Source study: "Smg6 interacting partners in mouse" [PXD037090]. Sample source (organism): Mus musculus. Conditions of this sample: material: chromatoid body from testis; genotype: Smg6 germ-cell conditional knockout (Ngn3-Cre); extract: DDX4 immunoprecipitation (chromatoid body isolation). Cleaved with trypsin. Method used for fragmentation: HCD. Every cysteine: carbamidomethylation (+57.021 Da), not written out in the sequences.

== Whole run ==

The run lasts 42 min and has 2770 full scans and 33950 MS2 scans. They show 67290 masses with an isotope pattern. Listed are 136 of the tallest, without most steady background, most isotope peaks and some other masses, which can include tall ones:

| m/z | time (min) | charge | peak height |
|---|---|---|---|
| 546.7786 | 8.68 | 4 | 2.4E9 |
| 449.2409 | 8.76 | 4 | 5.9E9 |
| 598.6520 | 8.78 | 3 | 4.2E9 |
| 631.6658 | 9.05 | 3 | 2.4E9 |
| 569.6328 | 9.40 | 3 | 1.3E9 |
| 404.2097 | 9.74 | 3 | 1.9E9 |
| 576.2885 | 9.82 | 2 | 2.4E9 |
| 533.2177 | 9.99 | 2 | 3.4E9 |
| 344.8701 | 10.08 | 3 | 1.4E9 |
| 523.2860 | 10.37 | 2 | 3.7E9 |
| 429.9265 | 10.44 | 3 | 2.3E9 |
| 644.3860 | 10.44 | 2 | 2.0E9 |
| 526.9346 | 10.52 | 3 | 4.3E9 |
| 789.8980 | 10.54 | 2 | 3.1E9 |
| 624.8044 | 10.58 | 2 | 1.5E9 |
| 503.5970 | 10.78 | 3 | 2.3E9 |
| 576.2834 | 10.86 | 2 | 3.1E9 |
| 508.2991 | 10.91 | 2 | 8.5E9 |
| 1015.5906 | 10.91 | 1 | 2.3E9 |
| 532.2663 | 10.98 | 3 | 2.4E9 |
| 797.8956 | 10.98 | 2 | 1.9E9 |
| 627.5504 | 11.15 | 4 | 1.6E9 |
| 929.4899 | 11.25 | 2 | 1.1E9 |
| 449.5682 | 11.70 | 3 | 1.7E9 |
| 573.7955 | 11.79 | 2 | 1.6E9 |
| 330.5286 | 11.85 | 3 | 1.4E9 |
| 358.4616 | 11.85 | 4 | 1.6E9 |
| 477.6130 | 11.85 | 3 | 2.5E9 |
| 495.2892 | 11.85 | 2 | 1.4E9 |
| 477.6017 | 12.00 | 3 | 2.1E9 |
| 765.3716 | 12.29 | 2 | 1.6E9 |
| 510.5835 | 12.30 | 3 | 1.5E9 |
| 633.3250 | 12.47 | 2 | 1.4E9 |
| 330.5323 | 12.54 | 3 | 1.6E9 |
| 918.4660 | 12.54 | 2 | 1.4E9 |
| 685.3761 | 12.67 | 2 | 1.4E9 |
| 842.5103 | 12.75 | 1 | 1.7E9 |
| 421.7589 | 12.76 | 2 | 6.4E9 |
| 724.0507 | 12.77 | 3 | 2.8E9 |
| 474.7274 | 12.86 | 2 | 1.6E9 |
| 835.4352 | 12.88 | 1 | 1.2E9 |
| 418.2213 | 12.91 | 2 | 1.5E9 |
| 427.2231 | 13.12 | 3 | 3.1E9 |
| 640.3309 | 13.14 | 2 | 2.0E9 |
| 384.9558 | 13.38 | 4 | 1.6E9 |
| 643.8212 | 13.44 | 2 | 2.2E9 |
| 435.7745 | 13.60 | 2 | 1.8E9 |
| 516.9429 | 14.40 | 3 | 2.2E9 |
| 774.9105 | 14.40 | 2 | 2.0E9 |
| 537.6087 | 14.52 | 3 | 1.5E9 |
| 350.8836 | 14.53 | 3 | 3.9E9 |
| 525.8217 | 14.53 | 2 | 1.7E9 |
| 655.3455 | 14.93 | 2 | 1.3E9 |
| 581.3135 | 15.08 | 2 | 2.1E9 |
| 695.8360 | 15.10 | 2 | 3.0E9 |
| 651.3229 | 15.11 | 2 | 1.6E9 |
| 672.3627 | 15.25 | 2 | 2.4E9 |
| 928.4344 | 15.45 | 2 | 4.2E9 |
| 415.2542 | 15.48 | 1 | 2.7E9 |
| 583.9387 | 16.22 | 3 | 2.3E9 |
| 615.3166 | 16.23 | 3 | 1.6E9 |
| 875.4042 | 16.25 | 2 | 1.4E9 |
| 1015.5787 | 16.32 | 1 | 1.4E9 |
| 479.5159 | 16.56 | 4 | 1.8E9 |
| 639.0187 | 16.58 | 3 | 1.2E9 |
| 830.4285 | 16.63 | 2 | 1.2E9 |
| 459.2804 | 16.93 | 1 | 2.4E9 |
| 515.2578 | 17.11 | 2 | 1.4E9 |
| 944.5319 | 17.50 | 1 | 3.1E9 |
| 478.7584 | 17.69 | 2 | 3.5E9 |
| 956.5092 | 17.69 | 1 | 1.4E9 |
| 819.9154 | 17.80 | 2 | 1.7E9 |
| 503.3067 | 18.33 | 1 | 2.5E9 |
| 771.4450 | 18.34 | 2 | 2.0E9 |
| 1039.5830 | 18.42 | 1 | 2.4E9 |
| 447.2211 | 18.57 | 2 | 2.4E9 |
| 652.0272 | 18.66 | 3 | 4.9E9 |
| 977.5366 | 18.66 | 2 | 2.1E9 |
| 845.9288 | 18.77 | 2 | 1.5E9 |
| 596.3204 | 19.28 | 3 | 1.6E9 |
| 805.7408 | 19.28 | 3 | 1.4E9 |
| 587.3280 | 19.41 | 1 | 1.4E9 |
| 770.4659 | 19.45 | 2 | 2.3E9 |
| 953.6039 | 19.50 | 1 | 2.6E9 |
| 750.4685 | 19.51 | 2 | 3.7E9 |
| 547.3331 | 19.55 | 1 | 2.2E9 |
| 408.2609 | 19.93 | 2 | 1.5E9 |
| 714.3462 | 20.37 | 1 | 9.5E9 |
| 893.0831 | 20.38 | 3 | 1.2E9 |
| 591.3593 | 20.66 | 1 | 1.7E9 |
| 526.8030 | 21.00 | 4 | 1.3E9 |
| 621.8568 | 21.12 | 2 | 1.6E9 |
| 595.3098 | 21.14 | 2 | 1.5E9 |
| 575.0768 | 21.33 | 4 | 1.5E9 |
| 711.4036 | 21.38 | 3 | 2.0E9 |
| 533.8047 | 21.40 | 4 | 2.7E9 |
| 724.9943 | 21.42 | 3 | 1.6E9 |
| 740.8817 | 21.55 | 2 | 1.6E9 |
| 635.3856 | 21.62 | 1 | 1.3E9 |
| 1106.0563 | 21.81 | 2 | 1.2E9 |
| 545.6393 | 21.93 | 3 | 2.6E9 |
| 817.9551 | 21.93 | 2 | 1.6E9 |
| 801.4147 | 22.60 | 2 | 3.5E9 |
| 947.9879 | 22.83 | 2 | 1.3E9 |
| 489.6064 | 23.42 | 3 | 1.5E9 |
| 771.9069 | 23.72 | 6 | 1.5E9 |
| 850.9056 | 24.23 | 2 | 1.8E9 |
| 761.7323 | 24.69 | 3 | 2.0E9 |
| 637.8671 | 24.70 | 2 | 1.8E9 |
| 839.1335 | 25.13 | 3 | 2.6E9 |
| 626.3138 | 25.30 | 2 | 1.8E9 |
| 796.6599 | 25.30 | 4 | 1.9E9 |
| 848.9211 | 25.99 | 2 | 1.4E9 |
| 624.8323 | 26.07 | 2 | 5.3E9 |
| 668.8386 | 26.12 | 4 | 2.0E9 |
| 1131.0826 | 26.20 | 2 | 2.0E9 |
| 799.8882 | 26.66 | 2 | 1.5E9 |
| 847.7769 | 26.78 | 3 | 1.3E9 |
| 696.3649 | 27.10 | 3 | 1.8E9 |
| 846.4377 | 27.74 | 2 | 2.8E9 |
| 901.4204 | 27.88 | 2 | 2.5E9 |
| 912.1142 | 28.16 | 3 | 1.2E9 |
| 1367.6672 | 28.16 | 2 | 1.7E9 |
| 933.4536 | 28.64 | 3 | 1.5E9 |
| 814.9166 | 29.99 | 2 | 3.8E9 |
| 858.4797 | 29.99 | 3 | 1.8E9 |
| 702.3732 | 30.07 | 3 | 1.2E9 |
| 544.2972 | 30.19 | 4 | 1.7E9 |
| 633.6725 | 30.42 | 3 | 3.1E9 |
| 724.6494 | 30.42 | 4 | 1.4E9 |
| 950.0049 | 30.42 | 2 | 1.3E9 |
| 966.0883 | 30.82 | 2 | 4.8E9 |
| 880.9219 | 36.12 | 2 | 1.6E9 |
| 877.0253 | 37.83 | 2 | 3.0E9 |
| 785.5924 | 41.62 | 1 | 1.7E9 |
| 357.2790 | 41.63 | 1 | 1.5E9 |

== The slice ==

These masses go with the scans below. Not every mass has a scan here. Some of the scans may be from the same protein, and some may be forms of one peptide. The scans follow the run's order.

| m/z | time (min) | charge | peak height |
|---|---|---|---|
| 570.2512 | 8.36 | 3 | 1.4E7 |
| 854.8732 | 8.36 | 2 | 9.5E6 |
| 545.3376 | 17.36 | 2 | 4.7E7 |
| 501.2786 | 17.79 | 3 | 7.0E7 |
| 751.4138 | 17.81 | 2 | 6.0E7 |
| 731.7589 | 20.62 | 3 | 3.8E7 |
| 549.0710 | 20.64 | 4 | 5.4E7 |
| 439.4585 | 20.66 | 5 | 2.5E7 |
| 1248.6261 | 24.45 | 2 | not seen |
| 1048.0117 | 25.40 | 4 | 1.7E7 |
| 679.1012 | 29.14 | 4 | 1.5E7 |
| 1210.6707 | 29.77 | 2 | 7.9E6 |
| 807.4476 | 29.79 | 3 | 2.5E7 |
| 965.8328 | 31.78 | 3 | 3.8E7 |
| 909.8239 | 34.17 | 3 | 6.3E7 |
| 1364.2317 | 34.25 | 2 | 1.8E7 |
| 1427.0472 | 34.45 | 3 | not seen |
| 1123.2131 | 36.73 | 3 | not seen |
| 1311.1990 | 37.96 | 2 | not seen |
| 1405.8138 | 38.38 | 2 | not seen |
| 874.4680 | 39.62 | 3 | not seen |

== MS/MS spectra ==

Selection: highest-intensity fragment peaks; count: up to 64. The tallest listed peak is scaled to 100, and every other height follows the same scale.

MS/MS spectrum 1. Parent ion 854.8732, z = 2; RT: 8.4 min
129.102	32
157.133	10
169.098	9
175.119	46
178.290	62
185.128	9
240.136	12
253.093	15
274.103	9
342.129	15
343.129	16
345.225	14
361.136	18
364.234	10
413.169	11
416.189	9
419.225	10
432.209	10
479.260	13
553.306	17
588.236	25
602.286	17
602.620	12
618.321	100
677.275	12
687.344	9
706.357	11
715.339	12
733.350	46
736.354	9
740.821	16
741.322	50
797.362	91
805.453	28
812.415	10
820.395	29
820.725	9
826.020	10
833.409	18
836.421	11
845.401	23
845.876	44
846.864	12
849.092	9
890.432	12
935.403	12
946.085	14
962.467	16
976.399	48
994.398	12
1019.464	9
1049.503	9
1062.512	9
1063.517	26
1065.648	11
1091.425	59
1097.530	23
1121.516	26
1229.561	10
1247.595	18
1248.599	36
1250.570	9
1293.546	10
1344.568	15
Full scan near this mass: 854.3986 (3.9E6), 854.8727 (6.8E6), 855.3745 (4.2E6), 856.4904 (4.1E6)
Fragment annotation: 175.119 y1 +R, 345.225 y3 +AV, 618.321 y6 +GSE, 733.350 y7 +N(deam), 935.403 y9 +SD, 1121.516 y11 +SV, 1293.546 y13 +GD, 797.362 y16^2+ +SGR, 416.189 b4, 588.236 b6 +GD, 976.399 b10, 1091.425 b11 +N(deam), 715.339 y7-18, 845.876 p-18^2+, 274.103 GSE internal
Leading candidate: DSGRGDSVSDN(deam)GSEAVR (almost certain, 99%)
Source protein: Programmed cell death protein 4 (Pdcd4, Q61823)

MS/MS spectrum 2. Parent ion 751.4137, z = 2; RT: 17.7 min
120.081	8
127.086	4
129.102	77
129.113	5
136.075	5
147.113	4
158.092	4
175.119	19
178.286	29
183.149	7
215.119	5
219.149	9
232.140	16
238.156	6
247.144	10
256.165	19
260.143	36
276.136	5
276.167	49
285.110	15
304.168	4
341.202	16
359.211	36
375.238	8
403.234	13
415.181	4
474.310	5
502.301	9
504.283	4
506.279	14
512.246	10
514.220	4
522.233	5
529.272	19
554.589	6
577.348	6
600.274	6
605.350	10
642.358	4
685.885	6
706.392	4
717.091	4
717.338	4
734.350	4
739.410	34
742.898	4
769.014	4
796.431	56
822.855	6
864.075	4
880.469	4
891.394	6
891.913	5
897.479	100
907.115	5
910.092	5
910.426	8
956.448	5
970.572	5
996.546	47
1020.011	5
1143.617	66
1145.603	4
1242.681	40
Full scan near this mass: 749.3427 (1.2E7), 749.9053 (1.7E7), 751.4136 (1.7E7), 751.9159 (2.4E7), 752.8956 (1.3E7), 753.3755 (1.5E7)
Fragment annotation: 175.119 y1 +R, 232.140 y2 +G, 529.272 y5 +PAE, 642.358 y6 +L, 739.410 y7 +P, 796.431 y8 +G, 897.479 y9 +T, 996.546 y10 +V, 1143.617 y11 +F, 1242.681 y12 +V, 260.143 b2 +MK, 359.211 b3 +V, 506.279 b4 +F, 605.350 b5 +V, 706.392 b6 +T, 158.092 y1-17, 512.246 y5-17, 341.202 b3-18, 742.898 p-17^2+, 219.149 VF-28 internal, 247.144 VF internal, 375.238 KVF internal, 474.310 KVFV internal, 120.081 imm. F, 129.113 imm. R
Leading candidate: MKVFVTGPLPAEGR (almost certain, 99%)
Source protein: Glyoxylate reductase/hydroxypyruvate reductase (Grhpr, Q91Z53)

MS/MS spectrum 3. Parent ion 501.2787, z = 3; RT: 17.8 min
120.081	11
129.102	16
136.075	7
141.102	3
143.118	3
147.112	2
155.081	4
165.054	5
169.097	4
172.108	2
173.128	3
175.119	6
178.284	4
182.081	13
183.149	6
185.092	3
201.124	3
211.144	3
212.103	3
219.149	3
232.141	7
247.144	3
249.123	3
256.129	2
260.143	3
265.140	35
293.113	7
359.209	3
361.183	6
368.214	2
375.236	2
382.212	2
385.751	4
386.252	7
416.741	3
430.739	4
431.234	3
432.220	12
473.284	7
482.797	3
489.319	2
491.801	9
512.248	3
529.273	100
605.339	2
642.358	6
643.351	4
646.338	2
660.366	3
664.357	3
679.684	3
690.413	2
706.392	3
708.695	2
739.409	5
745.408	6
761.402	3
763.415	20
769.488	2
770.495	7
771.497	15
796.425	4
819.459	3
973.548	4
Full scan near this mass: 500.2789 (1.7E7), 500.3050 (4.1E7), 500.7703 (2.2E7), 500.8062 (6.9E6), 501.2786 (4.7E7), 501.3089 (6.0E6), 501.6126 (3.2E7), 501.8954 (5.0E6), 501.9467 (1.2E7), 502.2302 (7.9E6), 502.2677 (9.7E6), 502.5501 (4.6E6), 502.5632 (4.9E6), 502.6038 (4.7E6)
The same neutral mass as scan 2, in a different charge state and at about the same time. Recurring here: scan 2's b3, b6, y1, y2, y5, y6, y7 and y8.
Fragment annotation: 175.119 y1 +R, 232.141 y2 +G, 361.183 y3 +E, 432.220 y4 +A, 529.273 y5 +P, 265.140 y5^2+, 642.358 y6 +L, 739.409 y7 +P, 796.425 y8 +G, 260.143 b2 +MK, 359.209 b3 +V, 706.392 b6 +FVT, 763.415 b7 +G, 382.212 b7^2+, 430.739 b8^2+ +P, 973.548 b9 +L, 664.357 b13^2+, 512.248 y5-17, 745.408 b7-18, 141.102 PA-28 internal, 155.081 GP internal, 169.097 PA internal, 173.128 VT-28 internal, 183.149 PL-28 internal, 201.124 VT internal, 211.144 PL internal, 219.149 VF-28 internal, 247.144 VF internal, 256.129 TGP internal, 120.081 imm. F
Leading candidate: MKVFVTGPLPAEGR (almost certain, 98%)
Source protein: Glyoxylate reductase/hydroxypyruvate reductase (Grhpr, Q91Z53)

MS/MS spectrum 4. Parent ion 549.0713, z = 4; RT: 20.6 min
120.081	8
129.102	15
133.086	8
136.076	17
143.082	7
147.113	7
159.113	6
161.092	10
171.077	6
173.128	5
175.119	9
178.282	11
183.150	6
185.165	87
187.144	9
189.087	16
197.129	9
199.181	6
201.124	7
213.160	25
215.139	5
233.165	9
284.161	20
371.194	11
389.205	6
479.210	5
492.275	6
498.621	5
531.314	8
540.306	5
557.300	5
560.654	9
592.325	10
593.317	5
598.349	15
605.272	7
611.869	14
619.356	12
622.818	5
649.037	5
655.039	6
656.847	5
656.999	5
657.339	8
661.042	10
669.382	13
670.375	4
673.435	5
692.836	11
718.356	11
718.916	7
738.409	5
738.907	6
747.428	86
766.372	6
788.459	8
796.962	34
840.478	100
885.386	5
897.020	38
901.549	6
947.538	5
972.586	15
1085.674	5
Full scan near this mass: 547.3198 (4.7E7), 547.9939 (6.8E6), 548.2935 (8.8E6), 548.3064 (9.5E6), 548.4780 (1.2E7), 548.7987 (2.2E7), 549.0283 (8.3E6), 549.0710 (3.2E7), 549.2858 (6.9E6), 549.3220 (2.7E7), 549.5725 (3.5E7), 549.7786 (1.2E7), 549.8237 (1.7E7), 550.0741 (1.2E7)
Fragment annotation: 175.119 y1 +R, 673.435 y5, 788.459 y6 +D, 901.549 y7 +L, 972.586 y8 +A, 1085.674 y9 +L, 611.869 y10^2+ +H, 669.382 y11^2+ +D, 718.916 y12^2+ +V, 747.428 y13^2+ +G, 498.621 y13^3+, 796.962 y14^2+ +V, 840.478 y15^2+ +S, 560.654 y15^3+, 897.020 y16^2+ +L, 598.349 y16^3+, 947.538 y17^2+ +T, 661.042 y18^3+ +S, 213.160 b2 +VI, 738.907 y13-17^2+, 185.165 a2, 161.092 ST-28 internal, 171.077 ST-18 internal, 173.128 IS-28 internal, 187.144 TL-28 internal, 189.087 ST internal, 197.129 TL-18 internal, 201.124 IS internal, 215.139 TL internal, 371.194 VGVD internal, 389.205 STLS internal
Leading candidate: VISTLSVGVDHLALDEIKKR (almost certain, 99%)
Source protein: Glyoxylate reductase/hydroxypyruvate reductase (Grhpr, Q91Z53)

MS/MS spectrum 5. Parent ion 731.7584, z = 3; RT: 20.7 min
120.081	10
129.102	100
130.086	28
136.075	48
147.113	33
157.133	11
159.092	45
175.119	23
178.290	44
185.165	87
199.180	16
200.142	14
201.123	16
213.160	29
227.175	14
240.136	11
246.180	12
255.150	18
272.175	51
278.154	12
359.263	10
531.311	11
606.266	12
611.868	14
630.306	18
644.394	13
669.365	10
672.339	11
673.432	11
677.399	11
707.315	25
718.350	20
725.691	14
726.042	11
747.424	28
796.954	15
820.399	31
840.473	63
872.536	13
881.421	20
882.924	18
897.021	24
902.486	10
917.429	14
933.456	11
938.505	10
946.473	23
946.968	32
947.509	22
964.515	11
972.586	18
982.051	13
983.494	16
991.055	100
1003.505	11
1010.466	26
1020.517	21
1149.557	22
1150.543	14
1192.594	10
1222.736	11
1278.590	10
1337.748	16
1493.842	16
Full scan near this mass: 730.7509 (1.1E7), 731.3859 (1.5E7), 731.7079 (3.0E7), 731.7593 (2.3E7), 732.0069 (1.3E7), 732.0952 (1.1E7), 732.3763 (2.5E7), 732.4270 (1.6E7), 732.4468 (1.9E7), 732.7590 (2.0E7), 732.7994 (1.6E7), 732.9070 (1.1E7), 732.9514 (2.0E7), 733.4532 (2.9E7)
The same neutral mass as scan 4, at another charge and at about the same time. Recurring here: scan 4's y1, y5, y8, y10^2+, y13^2+, y14^2+, y15^2+ and y16^2+.
Fragment annotation: 175.119 y1 +R, 673.432 y5, 972.586 y8 +ALD, 1222.736 y10 +HL, 611.868 y10^2+, 1337.748 y11 +D, 1493.842 y13 +GV, 747.424 y13^2+, 796.954 y14^2+ +V, 840.473 y15^2+ +S, 897.021 y16^2+ +L, 991.055 y18^2+ +ST, 213.160 b2 +VI, 982.051 y18-18^2+, 185.165 a2
Leading candidate: VISTLSVGVDHLALDEIKKR (almost certain, 99%)
Source protein: Glyoxylate reductase/hydroxypyruvate reductase (Grhpr, Q91Z53)

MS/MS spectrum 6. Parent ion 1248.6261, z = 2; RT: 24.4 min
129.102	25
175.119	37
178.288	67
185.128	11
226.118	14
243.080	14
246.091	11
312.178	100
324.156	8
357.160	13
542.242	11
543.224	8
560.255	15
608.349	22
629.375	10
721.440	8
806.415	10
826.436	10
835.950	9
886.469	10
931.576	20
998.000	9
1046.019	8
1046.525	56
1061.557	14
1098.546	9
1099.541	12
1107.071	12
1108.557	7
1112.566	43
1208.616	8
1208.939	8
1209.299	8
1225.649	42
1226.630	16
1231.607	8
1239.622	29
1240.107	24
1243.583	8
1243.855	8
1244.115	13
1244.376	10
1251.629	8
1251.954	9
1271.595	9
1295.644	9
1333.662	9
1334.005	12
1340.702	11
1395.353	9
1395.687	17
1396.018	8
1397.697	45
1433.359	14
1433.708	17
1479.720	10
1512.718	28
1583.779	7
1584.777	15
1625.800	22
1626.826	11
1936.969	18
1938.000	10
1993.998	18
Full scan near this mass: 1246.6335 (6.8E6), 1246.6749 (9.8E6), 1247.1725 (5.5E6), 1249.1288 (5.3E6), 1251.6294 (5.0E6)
Fragment annotation: 175.119 y1 +R, 629.375 y5, 886.469 y7 +QE, 1112.566 y9 +PE, 1225.649 y10 +L, 1340.702 y11 +D, 1397.697 y12 +G, 1512.718 y13 +D, 1625.800 y14 +L, 1936.969 y17 +PTL, 1993.998 y18 +G, 1061.557 y19^2+ +K, 560.255 b5, 1099.541 b10, 1271.595 b12 +GD, 1208.616 y10-17, 243.080 b2-18, 542.242 b5-18, 543.224 b5-17, 1239.622 p-18^2+, 1240.107 p-17^2+
Leading candidate: (ac)-SMNKGPTLLDGDLPEQENVLQR (almost certain, 99%)
Source protein: Perilipin-1 (Plin1, Q8CGN5)

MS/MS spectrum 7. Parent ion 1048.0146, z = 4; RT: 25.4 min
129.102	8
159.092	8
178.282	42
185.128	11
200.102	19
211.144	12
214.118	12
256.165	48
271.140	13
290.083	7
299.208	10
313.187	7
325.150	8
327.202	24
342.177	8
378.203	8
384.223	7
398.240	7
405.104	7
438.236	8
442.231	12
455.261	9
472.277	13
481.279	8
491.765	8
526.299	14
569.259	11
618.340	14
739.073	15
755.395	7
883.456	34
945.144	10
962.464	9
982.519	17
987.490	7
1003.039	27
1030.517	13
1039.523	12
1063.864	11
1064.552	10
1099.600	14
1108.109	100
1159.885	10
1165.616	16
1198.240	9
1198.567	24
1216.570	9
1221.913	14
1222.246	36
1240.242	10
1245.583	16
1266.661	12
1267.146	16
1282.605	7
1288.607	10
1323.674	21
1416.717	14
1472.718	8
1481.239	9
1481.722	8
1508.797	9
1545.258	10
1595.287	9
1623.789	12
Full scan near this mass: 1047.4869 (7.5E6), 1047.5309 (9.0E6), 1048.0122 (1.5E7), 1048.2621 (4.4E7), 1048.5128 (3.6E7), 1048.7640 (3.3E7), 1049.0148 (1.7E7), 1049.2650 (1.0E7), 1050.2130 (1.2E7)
Fragment annotation: 618.340 y5, 755.395 y6 +H, 378.203 y6^2+, 883.456 y8 +GA, 442.231 y8^2+, 982.519 y9 +V, 491.765 y9^2+, 1266.661 y12 +QGV, 1508.797 y14 +LE, 1003.039 y18^2+, 1108.109 y20^2+ +PI, 739.073 y20^3+, 1165.616 y21^2+ +D, 1323.674 y24^2+ +NSD, 1416.717 y25^2+ +W, 987.490 y26^3+ +Q, 1545.258 y27^2+ +E, 1030.517 y27^3+, 1159.885 y30^3+ +CEV, 1198.240 y31^3+ +D, 1221.913 y32^3+ +A, 1245.583 y33^3+ +A, 256.165 b3 +AAL, 327.202 b4 +A, 455.261 b5 +Q, 526.299 b6 +A, 1064.552 y10-17, 1099.600 y20-17^2+, 438.236 b5-17, 299.208 a4, 185.128 AL internal, 200.102 AQ internal, 211.144 PI internal, 271.140 AQA internal, 290.083 CE internal, 313.187 LAQ internal, 342.177 AQAA internal, 384.223 ALAQ internal, 405.104 DCE internal, 159.092 imm. W, 1198.567 y31^3+ 13C, 1222.246 y32^3+ 13C
Leading candidate: AALAQAADCEVEQWNSDDPIPRKDLEQGVVGAHGLLCR (almost certain, 99%)
Source protein: Glyoxylate reductase/hydroxypyruvate reductase (Grhpr, Q91Z53)

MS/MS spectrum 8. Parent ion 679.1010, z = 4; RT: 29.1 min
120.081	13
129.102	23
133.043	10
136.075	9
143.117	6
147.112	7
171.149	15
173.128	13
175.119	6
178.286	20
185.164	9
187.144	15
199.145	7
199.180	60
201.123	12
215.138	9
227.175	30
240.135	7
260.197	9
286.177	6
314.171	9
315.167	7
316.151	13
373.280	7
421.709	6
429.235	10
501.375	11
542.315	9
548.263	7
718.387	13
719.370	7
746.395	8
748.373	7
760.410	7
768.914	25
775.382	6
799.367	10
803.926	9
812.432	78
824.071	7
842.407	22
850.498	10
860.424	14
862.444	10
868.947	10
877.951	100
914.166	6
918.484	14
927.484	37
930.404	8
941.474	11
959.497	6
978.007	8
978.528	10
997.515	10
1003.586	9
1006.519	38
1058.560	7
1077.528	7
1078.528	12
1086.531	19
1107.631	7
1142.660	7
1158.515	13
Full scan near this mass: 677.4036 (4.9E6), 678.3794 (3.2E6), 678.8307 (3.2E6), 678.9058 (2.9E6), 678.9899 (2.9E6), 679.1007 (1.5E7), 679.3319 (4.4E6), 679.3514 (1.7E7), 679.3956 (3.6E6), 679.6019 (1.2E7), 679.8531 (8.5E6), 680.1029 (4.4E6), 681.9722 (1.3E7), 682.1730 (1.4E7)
Fragment annotation: 147.112 y1 +K, 260.197 y2 +L, 373.280 y3 +L, 187.144 y3^2+, 501.375 y4 +K, 850.498 y7 +SFD, 1107.631 y9 +EK, 718.387 y12^2+ +NDV, 768.914 y13^2+ +T, 812.432 y14^2+ +S, 877.951 y15^2+ +M, 927.484 y16^2+ +V, 978.007 y17^2+ +T, 1006.519 y18^2+ +G, 1086.531 y19^2+ +C, 227.175 b2 +LL, 429.235 b4 +SD, 542.315 b5 +L, 860.424 b8 +CGT, 129.102 y1-18, 760.410 y13-17^2+, 803.926 y14-17^2+, 868.947 y15-18^2+, 918.484 y16-18^2+, 997.515 y18-18^2+, 1077.528 y19-18^2+, 842.407 b8-18, 941.474 b9-18, 199.180 a2, 173.128 LS-28 internal, 201.123 LS internal, 316.151 LSD internal, 120.081 imm. F, 133.043 imm. C(cam)
Leading candidate: LLSDLCGTVMSTNDVEKSFDKLLK (almost certain, 99%)
Source protein: Programmed cell death protein 4 (Pdcd4, Q61823)

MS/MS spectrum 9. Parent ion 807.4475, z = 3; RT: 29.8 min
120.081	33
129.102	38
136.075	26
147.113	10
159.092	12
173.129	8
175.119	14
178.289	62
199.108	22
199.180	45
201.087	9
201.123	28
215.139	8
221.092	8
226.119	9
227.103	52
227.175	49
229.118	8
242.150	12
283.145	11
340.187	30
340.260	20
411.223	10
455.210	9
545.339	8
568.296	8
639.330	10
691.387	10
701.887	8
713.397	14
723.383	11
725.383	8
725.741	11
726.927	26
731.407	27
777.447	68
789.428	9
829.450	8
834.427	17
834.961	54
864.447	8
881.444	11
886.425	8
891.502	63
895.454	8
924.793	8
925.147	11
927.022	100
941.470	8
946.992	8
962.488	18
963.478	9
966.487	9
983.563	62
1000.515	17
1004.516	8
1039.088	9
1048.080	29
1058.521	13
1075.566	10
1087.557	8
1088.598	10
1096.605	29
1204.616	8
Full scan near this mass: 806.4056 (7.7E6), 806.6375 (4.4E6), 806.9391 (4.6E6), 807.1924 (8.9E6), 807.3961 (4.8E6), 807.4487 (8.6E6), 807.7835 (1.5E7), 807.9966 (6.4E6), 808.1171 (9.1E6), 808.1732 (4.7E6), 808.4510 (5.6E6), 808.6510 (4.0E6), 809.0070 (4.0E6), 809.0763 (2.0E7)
Fragment annotation: 175.119 y1 +R, 691.387 y6, 726.927 y13^2+, 777.447 y14^2+ +T, 834.961 y15^2+ +D, 891.502 y16^2+ +L, 927.022 y17^2+ +A, 983.563 y18^2+ +L, 1048.080 y19^2+ +E, 1096.605 y20^2+ +P, 731.407 y20^3+, 229.118 b2 +DL, 455.210 b4 +PE, 568.296 b5 +L, 639.330 b6 +A, 1039.088 y19-18^2+, 1204.616 b11-17, 201.123 a2, 199.108 TP internal, 226.119 PQ internal, 227.103 PE internal, 242.150 QL internal, 340.187 LPE internal, 411.223 PELA internal, 120.081 imm. F
Leading candidate: DLPELALDTPRAPQLVGQFIAR (highly likely, 90%)
Source protein: Programmed cell death protein 4 (Pdcd4, Q61823)

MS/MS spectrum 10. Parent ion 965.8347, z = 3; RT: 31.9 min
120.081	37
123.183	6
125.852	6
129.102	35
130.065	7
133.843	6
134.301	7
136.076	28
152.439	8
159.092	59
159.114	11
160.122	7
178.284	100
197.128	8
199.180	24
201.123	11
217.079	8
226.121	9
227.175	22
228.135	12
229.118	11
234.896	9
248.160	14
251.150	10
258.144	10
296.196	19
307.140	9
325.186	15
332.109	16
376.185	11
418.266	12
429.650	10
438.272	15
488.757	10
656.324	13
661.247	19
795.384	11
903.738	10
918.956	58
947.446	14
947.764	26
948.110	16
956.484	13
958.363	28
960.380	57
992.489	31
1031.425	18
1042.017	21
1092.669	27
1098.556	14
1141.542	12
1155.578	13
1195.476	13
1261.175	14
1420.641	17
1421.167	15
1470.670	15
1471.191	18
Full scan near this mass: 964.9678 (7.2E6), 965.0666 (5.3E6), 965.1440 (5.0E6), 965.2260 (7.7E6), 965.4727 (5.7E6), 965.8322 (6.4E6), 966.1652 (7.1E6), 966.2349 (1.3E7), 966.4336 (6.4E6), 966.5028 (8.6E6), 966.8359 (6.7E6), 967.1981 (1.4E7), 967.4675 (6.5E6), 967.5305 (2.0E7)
Fragment annotation: 248.160 y2 +TK, 418.266 y4 +GI, 918.956 y18^2+, 992.489 y19^2+ +F, 1042.017 y20^2+ +V, 1098.556 y21^2+ +L, 1155.578 y22^2+ +N, 376.185 b3 +LFD, 129.102 y1-18, 201.123 y4-17^2+, 258.144 y5-18^2+, 325.186 PIN internal, 332.109 SDE internal, 438.272 PINL internal, 120.081 imm. F
Leading candidate: LFDPINLVFPPGGRNPPSSDELDGITK (highly likely, 90%)
Source protein: Conserved oligomeric Golgi complex subunit 5 (Cog5, Q8C0L8)

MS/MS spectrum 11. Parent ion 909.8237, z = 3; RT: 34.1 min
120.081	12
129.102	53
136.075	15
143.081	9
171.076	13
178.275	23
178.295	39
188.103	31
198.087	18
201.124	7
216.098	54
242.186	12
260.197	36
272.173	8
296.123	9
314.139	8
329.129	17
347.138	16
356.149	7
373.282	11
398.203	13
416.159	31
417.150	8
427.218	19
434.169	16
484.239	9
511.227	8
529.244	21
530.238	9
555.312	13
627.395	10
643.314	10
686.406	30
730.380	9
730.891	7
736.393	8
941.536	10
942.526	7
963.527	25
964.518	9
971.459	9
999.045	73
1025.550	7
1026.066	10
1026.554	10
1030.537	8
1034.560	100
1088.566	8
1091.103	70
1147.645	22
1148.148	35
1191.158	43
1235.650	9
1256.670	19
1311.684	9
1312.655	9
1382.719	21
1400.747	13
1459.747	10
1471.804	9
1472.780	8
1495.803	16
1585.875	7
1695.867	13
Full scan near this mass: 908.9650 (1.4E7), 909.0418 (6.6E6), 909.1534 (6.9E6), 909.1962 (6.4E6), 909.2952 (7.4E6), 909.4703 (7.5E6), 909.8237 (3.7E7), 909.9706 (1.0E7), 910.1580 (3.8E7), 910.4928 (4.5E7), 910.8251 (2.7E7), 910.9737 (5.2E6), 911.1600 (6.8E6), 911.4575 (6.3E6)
Fragment annotation: 260.197 y2 +KL, 373.282 y3 +L, 686.406 y6 +PSE, 1400.747 y13, 1471.804 y14 +A, 736.393 y14^2+, 963.527 y18^2+, 999.045 y19^2+ +A, 1034.560 y20^2+ +A, 1091.103 y21^2+ +L, 1147.645 y22^2+ +L, 1191.158 y23^2+ +S, 216.098 b2 +NT, 347.138 b3 +M, 434.169 b4 +S, 1256.670 b12, 242.186 y2-18, 1025.550 y20-18^2+, 198.087 b2-18, 329.129 b3-18, 416.159 b4-18, 529.244 b5-18, 643.314 b6-17, 188.103 a2, 143.081 AA internal, 201.124 SL internal, 427.218 PSEL internal, 555.312 PSELK internal, 1148.148 y22^2+ 13C
Leading candidate: NTMSLLAANNLLAGLRGEAMPSELKL (highly likely, 90%)
Source protein: Glyoxylate reductase/hydroxypyruvate reductase (Grhpr, Q91Z53)

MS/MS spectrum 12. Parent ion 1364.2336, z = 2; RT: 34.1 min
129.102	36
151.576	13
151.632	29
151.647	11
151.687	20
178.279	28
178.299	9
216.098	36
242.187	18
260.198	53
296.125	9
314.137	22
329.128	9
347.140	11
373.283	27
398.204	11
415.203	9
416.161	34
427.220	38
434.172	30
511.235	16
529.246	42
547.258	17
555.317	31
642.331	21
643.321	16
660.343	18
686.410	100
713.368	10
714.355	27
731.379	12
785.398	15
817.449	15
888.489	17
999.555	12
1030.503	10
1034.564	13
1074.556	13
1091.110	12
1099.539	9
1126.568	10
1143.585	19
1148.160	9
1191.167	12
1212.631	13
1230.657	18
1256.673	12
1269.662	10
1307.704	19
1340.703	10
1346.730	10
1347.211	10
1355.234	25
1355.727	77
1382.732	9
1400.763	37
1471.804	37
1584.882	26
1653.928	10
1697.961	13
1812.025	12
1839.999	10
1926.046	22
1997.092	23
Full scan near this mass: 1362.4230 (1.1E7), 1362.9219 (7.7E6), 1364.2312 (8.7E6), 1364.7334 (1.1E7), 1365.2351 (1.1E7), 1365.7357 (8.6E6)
Same neutral mass as scan 11, in a different charge state and at about the same time. Shared peaks include scan 11's y2, y3, y6, y13, y14, y20^2+, y21^2+ and y23^2+.
Fragment annotation: 260.198 y2 +KL, 373.283 y3 +L, 686.410 y6 +PSE, 817.449 y7 +M, 888.489 y8 +A, 1074.556 y10 +GE, 1230.657 y11 +R, 1400.763 y13 +GL, 1471.804 y14 +A, 1584.882 y15 +L, 1697.961 y16 +L, 1812.025 y17 +N, 1926.046 y18 +N, 1997.092 y19 +A, 1034.564 y20^2+ +A, 1091.110 y21^2+ +L, 1191.167 y23^2+ +SL, 216.098 b2 +NT, 347.140 b3 +M, 434.172 b4 +S, 547.258 b5 +L, 660.343 b6 +L, 731.379 b7 +A, 1030.503 b10 +ANN, 1143.585 b11 +L, 1256.673 b12 +L, 1653.928 b16, 1839.999 b18 +GE, 242.187 y2-18, 329.128 b3-18, 416.161 b4-18, 529.246 b5-18, 642.331 b6-18, 643.321 b6-17, 713.368 b7-18, 714.355 b7-17, 785.398 b8-17, 1126.568 b11-17, 1355.234 p-18^2+, 1355.727 p-17^2+, 296.125 PSE-18 internal, 314.137 PSE internal, 427.220 PSEL internal, 555.317 PSELK internal
Leading candidate: NTMSLLAANNLLAGLRGEAMPSELKL (almost certain, 99%)
Source protein: Glyoxylate reductase/hydroxypyruvate reductase (Grhpr, Q91Z53)

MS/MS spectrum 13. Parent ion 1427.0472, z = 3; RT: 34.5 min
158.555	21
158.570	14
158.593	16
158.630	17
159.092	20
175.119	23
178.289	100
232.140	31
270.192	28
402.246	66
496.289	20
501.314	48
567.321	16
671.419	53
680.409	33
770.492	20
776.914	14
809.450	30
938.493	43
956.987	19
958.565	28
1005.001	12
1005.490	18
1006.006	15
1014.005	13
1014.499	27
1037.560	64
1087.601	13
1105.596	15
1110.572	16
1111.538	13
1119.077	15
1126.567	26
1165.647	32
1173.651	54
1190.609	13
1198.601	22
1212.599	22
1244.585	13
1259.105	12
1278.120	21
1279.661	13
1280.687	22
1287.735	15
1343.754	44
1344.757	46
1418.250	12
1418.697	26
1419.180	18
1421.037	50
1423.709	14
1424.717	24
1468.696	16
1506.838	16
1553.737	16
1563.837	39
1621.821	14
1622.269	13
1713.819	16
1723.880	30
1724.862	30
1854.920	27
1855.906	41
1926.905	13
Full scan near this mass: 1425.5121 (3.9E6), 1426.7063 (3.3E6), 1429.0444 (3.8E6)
Fragment annotation: 175.119 y1 +R, 232.140 y2 +G, 402.246 y4 +GL, 501.314 y5 +V, 671.419 y7 +GI, 770.492 y8 +V, 958.565 y10 +ST, 1173.651 y12 +SQ, 1343.754 y14 +GL, 1506.838 y15 +Y, 1563.837 y16 +G, 1723.880 y17 +C, 1854.920 y18 +M, 270.192 b2 +RL, 496.289 b4 +PE, 567.321 b5 +A, 680.409 b6 +I, 809.450 b7 +E, 938.493 b8 +E, 1037.560 b9 +V, 1165.647 b10 +K, 1280.687 b11 +N(deam), 1014.499 b18^2+, 1212.599 b21^2+ +PLW, 1278.120 b22^2+ +M, 1005.490 b18-18^2+, 1421.037 p-17^3+, 159.092 imm. W, 1344.757 y14 13C
Leading candidate: RLPEAIEEVKN(deam)GGWSSWSPLWMCGYGLSQSTVGIVGLGR at M+1 (highly likely, 90%)
Source protein: Glyoxylate reductase/hydroxypyruvate reductase (Grhpr, Q91Z53)

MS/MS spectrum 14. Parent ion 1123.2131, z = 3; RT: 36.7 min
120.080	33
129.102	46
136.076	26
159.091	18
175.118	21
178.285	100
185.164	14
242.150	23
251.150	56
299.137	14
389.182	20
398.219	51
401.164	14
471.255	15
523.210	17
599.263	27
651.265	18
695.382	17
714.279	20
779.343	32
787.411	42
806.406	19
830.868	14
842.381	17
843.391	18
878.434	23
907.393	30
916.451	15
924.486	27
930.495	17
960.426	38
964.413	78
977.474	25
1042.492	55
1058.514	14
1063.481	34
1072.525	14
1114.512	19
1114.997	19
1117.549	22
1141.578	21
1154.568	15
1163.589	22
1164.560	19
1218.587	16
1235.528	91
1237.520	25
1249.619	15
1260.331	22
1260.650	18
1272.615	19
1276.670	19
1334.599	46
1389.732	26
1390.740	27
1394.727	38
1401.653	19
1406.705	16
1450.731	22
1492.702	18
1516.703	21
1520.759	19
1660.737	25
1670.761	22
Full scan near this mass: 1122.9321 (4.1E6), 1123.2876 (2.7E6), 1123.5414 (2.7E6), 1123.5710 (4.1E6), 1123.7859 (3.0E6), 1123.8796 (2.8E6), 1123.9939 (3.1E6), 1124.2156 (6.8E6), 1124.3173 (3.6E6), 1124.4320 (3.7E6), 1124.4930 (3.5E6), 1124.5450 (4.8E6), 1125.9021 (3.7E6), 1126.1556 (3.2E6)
Fragment annotation: 175.118 y1 +R, 523.210 y4 +CGM, 651.265 y5 +Q, 779.343 y6 +Q, 907.393 y8 +GA, 964.413 y9 +G, 1063.481 y10 +V, 1235.528 y12 +GD, 1334.599 y13 +V, 471.255 b5, 1276.670 b13, 1389.732 b14 +I, 695.382 b14^2+, 1520.759 b15 +M, 1660.737 y16-17, 830.868 y16-17^2+, 1117.549 p-17^3+, 242.150 AIG internal, 1390.740 b14 13C
Leading candidate: SALQAIGVEAHQAIMIGDDIVGDVGGAQQCGMR (highly likely, 90%)
Source protein: Phospholysine phosphohistidine inorganic pyrophosphate phosphatase (Lhpp, Q9D7I5)

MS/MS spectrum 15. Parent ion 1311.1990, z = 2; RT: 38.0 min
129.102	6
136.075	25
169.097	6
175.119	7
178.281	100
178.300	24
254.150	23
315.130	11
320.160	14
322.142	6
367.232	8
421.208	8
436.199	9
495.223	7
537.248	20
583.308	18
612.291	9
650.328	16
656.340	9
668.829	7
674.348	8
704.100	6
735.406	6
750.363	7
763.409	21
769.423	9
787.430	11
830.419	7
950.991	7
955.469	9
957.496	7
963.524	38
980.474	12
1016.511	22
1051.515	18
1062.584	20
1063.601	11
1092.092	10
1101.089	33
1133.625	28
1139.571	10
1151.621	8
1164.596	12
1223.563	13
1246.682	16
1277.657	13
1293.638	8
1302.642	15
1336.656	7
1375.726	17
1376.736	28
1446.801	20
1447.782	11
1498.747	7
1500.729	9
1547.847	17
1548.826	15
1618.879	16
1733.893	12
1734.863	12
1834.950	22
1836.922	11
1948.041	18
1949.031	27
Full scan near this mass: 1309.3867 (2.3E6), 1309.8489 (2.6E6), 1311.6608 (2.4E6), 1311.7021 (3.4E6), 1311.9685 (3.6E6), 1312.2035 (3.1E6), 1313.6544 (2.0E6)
Fragment annotation: 175.119 y1 +R, 436.199 y3 +TC, 537.248 y4 +T, 650.328 y5 +L, 763.409 y6 +L, 963.524 y8 +SL, 1062.584 y9 +V, 1133.625 y10 +A, 1446.801 y13 +AEL, 1547.847 y14 +T, 1618.879 y15 +A, 1733.893 y16 +D, 1834.950 y17 +T, 1948.041 y18 +L, 1101.089 y21^2+ +PGV, 1151.621 y22^2+ +T, 320.160 b3 +VGY, 421.208 b4 +T, 674.348 b7 +PGV, 787.430 b8 +L, 1092.092 y21-18^2+, 656.340 b7-18, 769.423 b8-18, 129.102 a2, 254.150 PGV internal, 367.232 PGVL internal, 583.308 PGVLTD internal, 136.075 imm. Y, 1949.031 y18 13C
Leading candidate: VGYTPGVLTDATAELAVSLLLTTCR (almost certain, 99%)
Source protein: Glyoxylate reductase/hydroxypyruvate reductase (Grhpr, Q91Z53)

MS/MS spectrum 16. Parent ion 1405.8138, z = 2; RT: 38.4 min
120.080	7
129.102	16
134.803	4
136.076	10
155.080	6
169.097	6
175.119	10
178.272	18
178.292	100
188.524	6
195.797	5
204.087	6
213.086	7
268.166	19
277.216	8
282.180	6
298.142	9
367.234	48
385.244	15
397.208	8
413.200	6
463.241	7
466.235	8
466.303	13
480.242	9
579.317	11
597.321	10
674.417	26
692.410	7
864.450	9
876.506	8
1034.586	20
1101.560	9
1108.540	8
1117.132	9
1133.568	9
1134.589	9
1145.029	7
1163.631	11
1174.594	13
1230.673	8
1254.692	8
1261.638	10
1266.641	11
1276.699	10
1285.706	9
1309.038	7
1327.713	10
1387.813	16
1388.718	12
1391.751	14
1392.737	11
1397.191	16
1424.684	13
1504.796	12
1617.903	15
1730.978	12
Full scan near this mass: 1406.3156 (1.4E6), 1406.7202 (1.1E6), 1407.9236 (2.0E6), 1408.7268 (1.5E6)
Fragment annotation: 674.417 y6, 876.506 y8 +TT, 1034.586 y10 +GT, 1163.631 y11 +E, 1276.699 y12 +I, 1391.751 y13 +D, 1504.796 y14 +L, 1617.903 y15 +L, 1730.978 y16 +I, 385.244 b4, 129.102 y1-18, 367.234 b4-18, 466.303 b5-18, 268.166 VPA internal, 282.180 PIA internal, 397.208 VPAE internal, 597.321 PAEVTV internal, 120.080 imm. F
Leading candidate: VVVSVPAEVTVILLDIEGTTTPIAFVK (highly likely, 90%)
Source protein: Enolase-phosphatase E1 (Enoph1, Q8BGB7)

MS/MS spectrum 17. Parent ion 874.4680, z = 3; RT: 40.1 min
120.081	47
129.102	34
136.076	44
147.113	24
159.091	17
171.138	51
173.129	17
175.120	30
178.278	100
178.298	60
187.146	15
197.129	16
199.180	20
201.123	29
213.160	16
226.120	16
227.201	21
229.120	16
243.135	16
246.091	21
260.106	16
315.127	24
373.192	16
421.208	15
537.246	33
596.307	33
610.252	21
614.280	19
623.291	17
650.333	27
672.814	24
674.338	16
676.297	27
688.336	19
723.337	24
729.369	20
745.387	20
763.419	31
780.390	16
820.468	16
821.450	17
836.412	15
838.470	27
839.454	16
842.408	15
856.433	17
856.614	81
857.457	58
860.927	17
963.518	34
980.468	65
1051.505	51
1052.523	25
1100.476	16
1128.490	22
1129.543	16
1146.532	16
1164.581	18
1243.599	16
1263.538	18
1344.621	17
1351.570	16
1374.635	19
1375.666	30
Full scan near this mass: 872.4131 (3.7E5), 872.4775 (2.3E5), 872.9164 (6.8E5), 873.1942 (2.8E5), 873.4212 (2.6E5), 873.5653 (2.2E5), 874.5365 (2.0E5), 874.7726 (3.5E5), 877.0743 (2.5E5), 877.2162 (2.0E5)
Same neutral mass as scan 15, at another charge, but 2 min later. The peaks in common include scan 15's b4, b7, y1, y4, y5, y6 and y8.
Fragment annotation: 175.120 y1 +R, 537.246 y4 +TTC, 650.333 y5 +L, 763.419 y6 +L, 963.518 y8 +SL, 421.208 b4, 674.338 b7 +PGV, 1375.666 b14, 129.102 a2, 136.076 imm. Y
Leading candidate: VGYTPGVLTDATAELAVSLLLTTCR (highly likely, 90%)
Source protein: Glyoxylate reductase/hydroxypyruvate reductase (Grhpr, Q91Z53)

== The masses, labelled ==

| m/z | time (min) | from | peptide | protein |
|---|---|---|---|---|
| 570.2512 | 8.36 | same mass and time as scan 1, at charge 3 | DSGRGDSVSDN(deam)GSEAVR | Pdcd4 |
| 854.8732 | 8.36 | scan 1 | DSGRGDSVSDN(deam)GSEAVR | Pdcd4 |
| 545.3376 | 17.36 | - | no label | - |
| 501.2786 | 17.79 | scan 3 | MKVFVTGPLPAEGR | Grhpr |
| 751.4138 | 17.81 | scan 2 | MKVFVTGPLPAEGR | Grhpr |
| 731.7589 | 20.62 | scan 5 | VISTLSVGVDHLALDEIKKR | Grhpr |
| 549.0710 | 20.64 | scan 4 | VISTLSVGVDHLALDEIKKR | Grhpr |
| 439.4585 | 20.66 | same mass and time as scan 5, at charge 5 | VISTLSVGVDHLALDEIKKR | Grhpr |
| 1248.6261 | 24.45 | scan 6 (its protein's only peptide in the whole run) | (ac)-SMNKGPTLLDGDLPEQENVLQR | Plin1 (rests on one peptide) |
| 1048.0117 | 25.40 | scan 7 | AALAQAADCEVEQWNSDDPIPRKDLEQGVVGAHGLLCR | Grhpr |
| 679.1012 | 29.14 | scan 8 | LLSDLCGTVMSTNDVEKSFDKLLK | Pdcd4 |
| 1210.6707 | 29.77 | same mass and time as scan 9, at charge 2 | DLPELALDTPRAPQLVGQFIAR | Pdcd4 |
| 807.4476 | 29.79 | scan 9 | DLPELALDTPRAPQLVGQFIAR | Pdcd4 |
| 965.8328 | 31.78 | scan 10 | LFDPINLVFPPGGRNPPSSDELDGITK | Cog5 |
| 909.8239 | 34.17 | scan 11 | NTMSLLAANNLLAGLRGEAMPSELKL | Grhpr |
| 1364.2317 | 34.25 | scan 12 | NTMSLLAANNLLAGLRGEAMPSELKL | Grhpr |
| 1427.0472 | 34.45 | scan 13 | RLPEAIEEVKN(deam)GGWSSWSPLWMCGYGLSQSTVGIVGLGR at M+1 | Grhpr |
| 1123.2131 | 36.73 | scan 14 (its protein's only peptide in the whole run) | SALQAIGVEAHQAIMIGDDIVGDVGGAQQCGMR | Lhpp (rests on one peptide) |
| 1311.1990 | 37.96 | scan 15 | VGYTPGVLTDATAELAVSLLLTTCR | Grhpr |
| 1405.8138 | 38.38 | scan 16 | VVVSVPAEVTVILLDIEGTTTPIAFVK | Enoph1 |
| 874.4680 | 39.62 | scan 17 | VGYTPGVLTDATAELAVSLLLTTCR | Grhpr |

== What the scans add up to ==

- Scans 1, 8 and 9: 3 peptides of Programmed cell death protein 4 (Pdcd4, Q61823). These scans cover residues 70-86 and 222-267 of its 469 residues.
- Scans 2, 3, 4, 5, 7, 11, 12, 13, 15 and 17: 6 peptides of Glyoxylate reductase/hydroxypyruvate reductase (Grhpr, Q91Z53). These scans cover residues 7-58, 77-96, 100-163 and 303-328 of its 328 residues.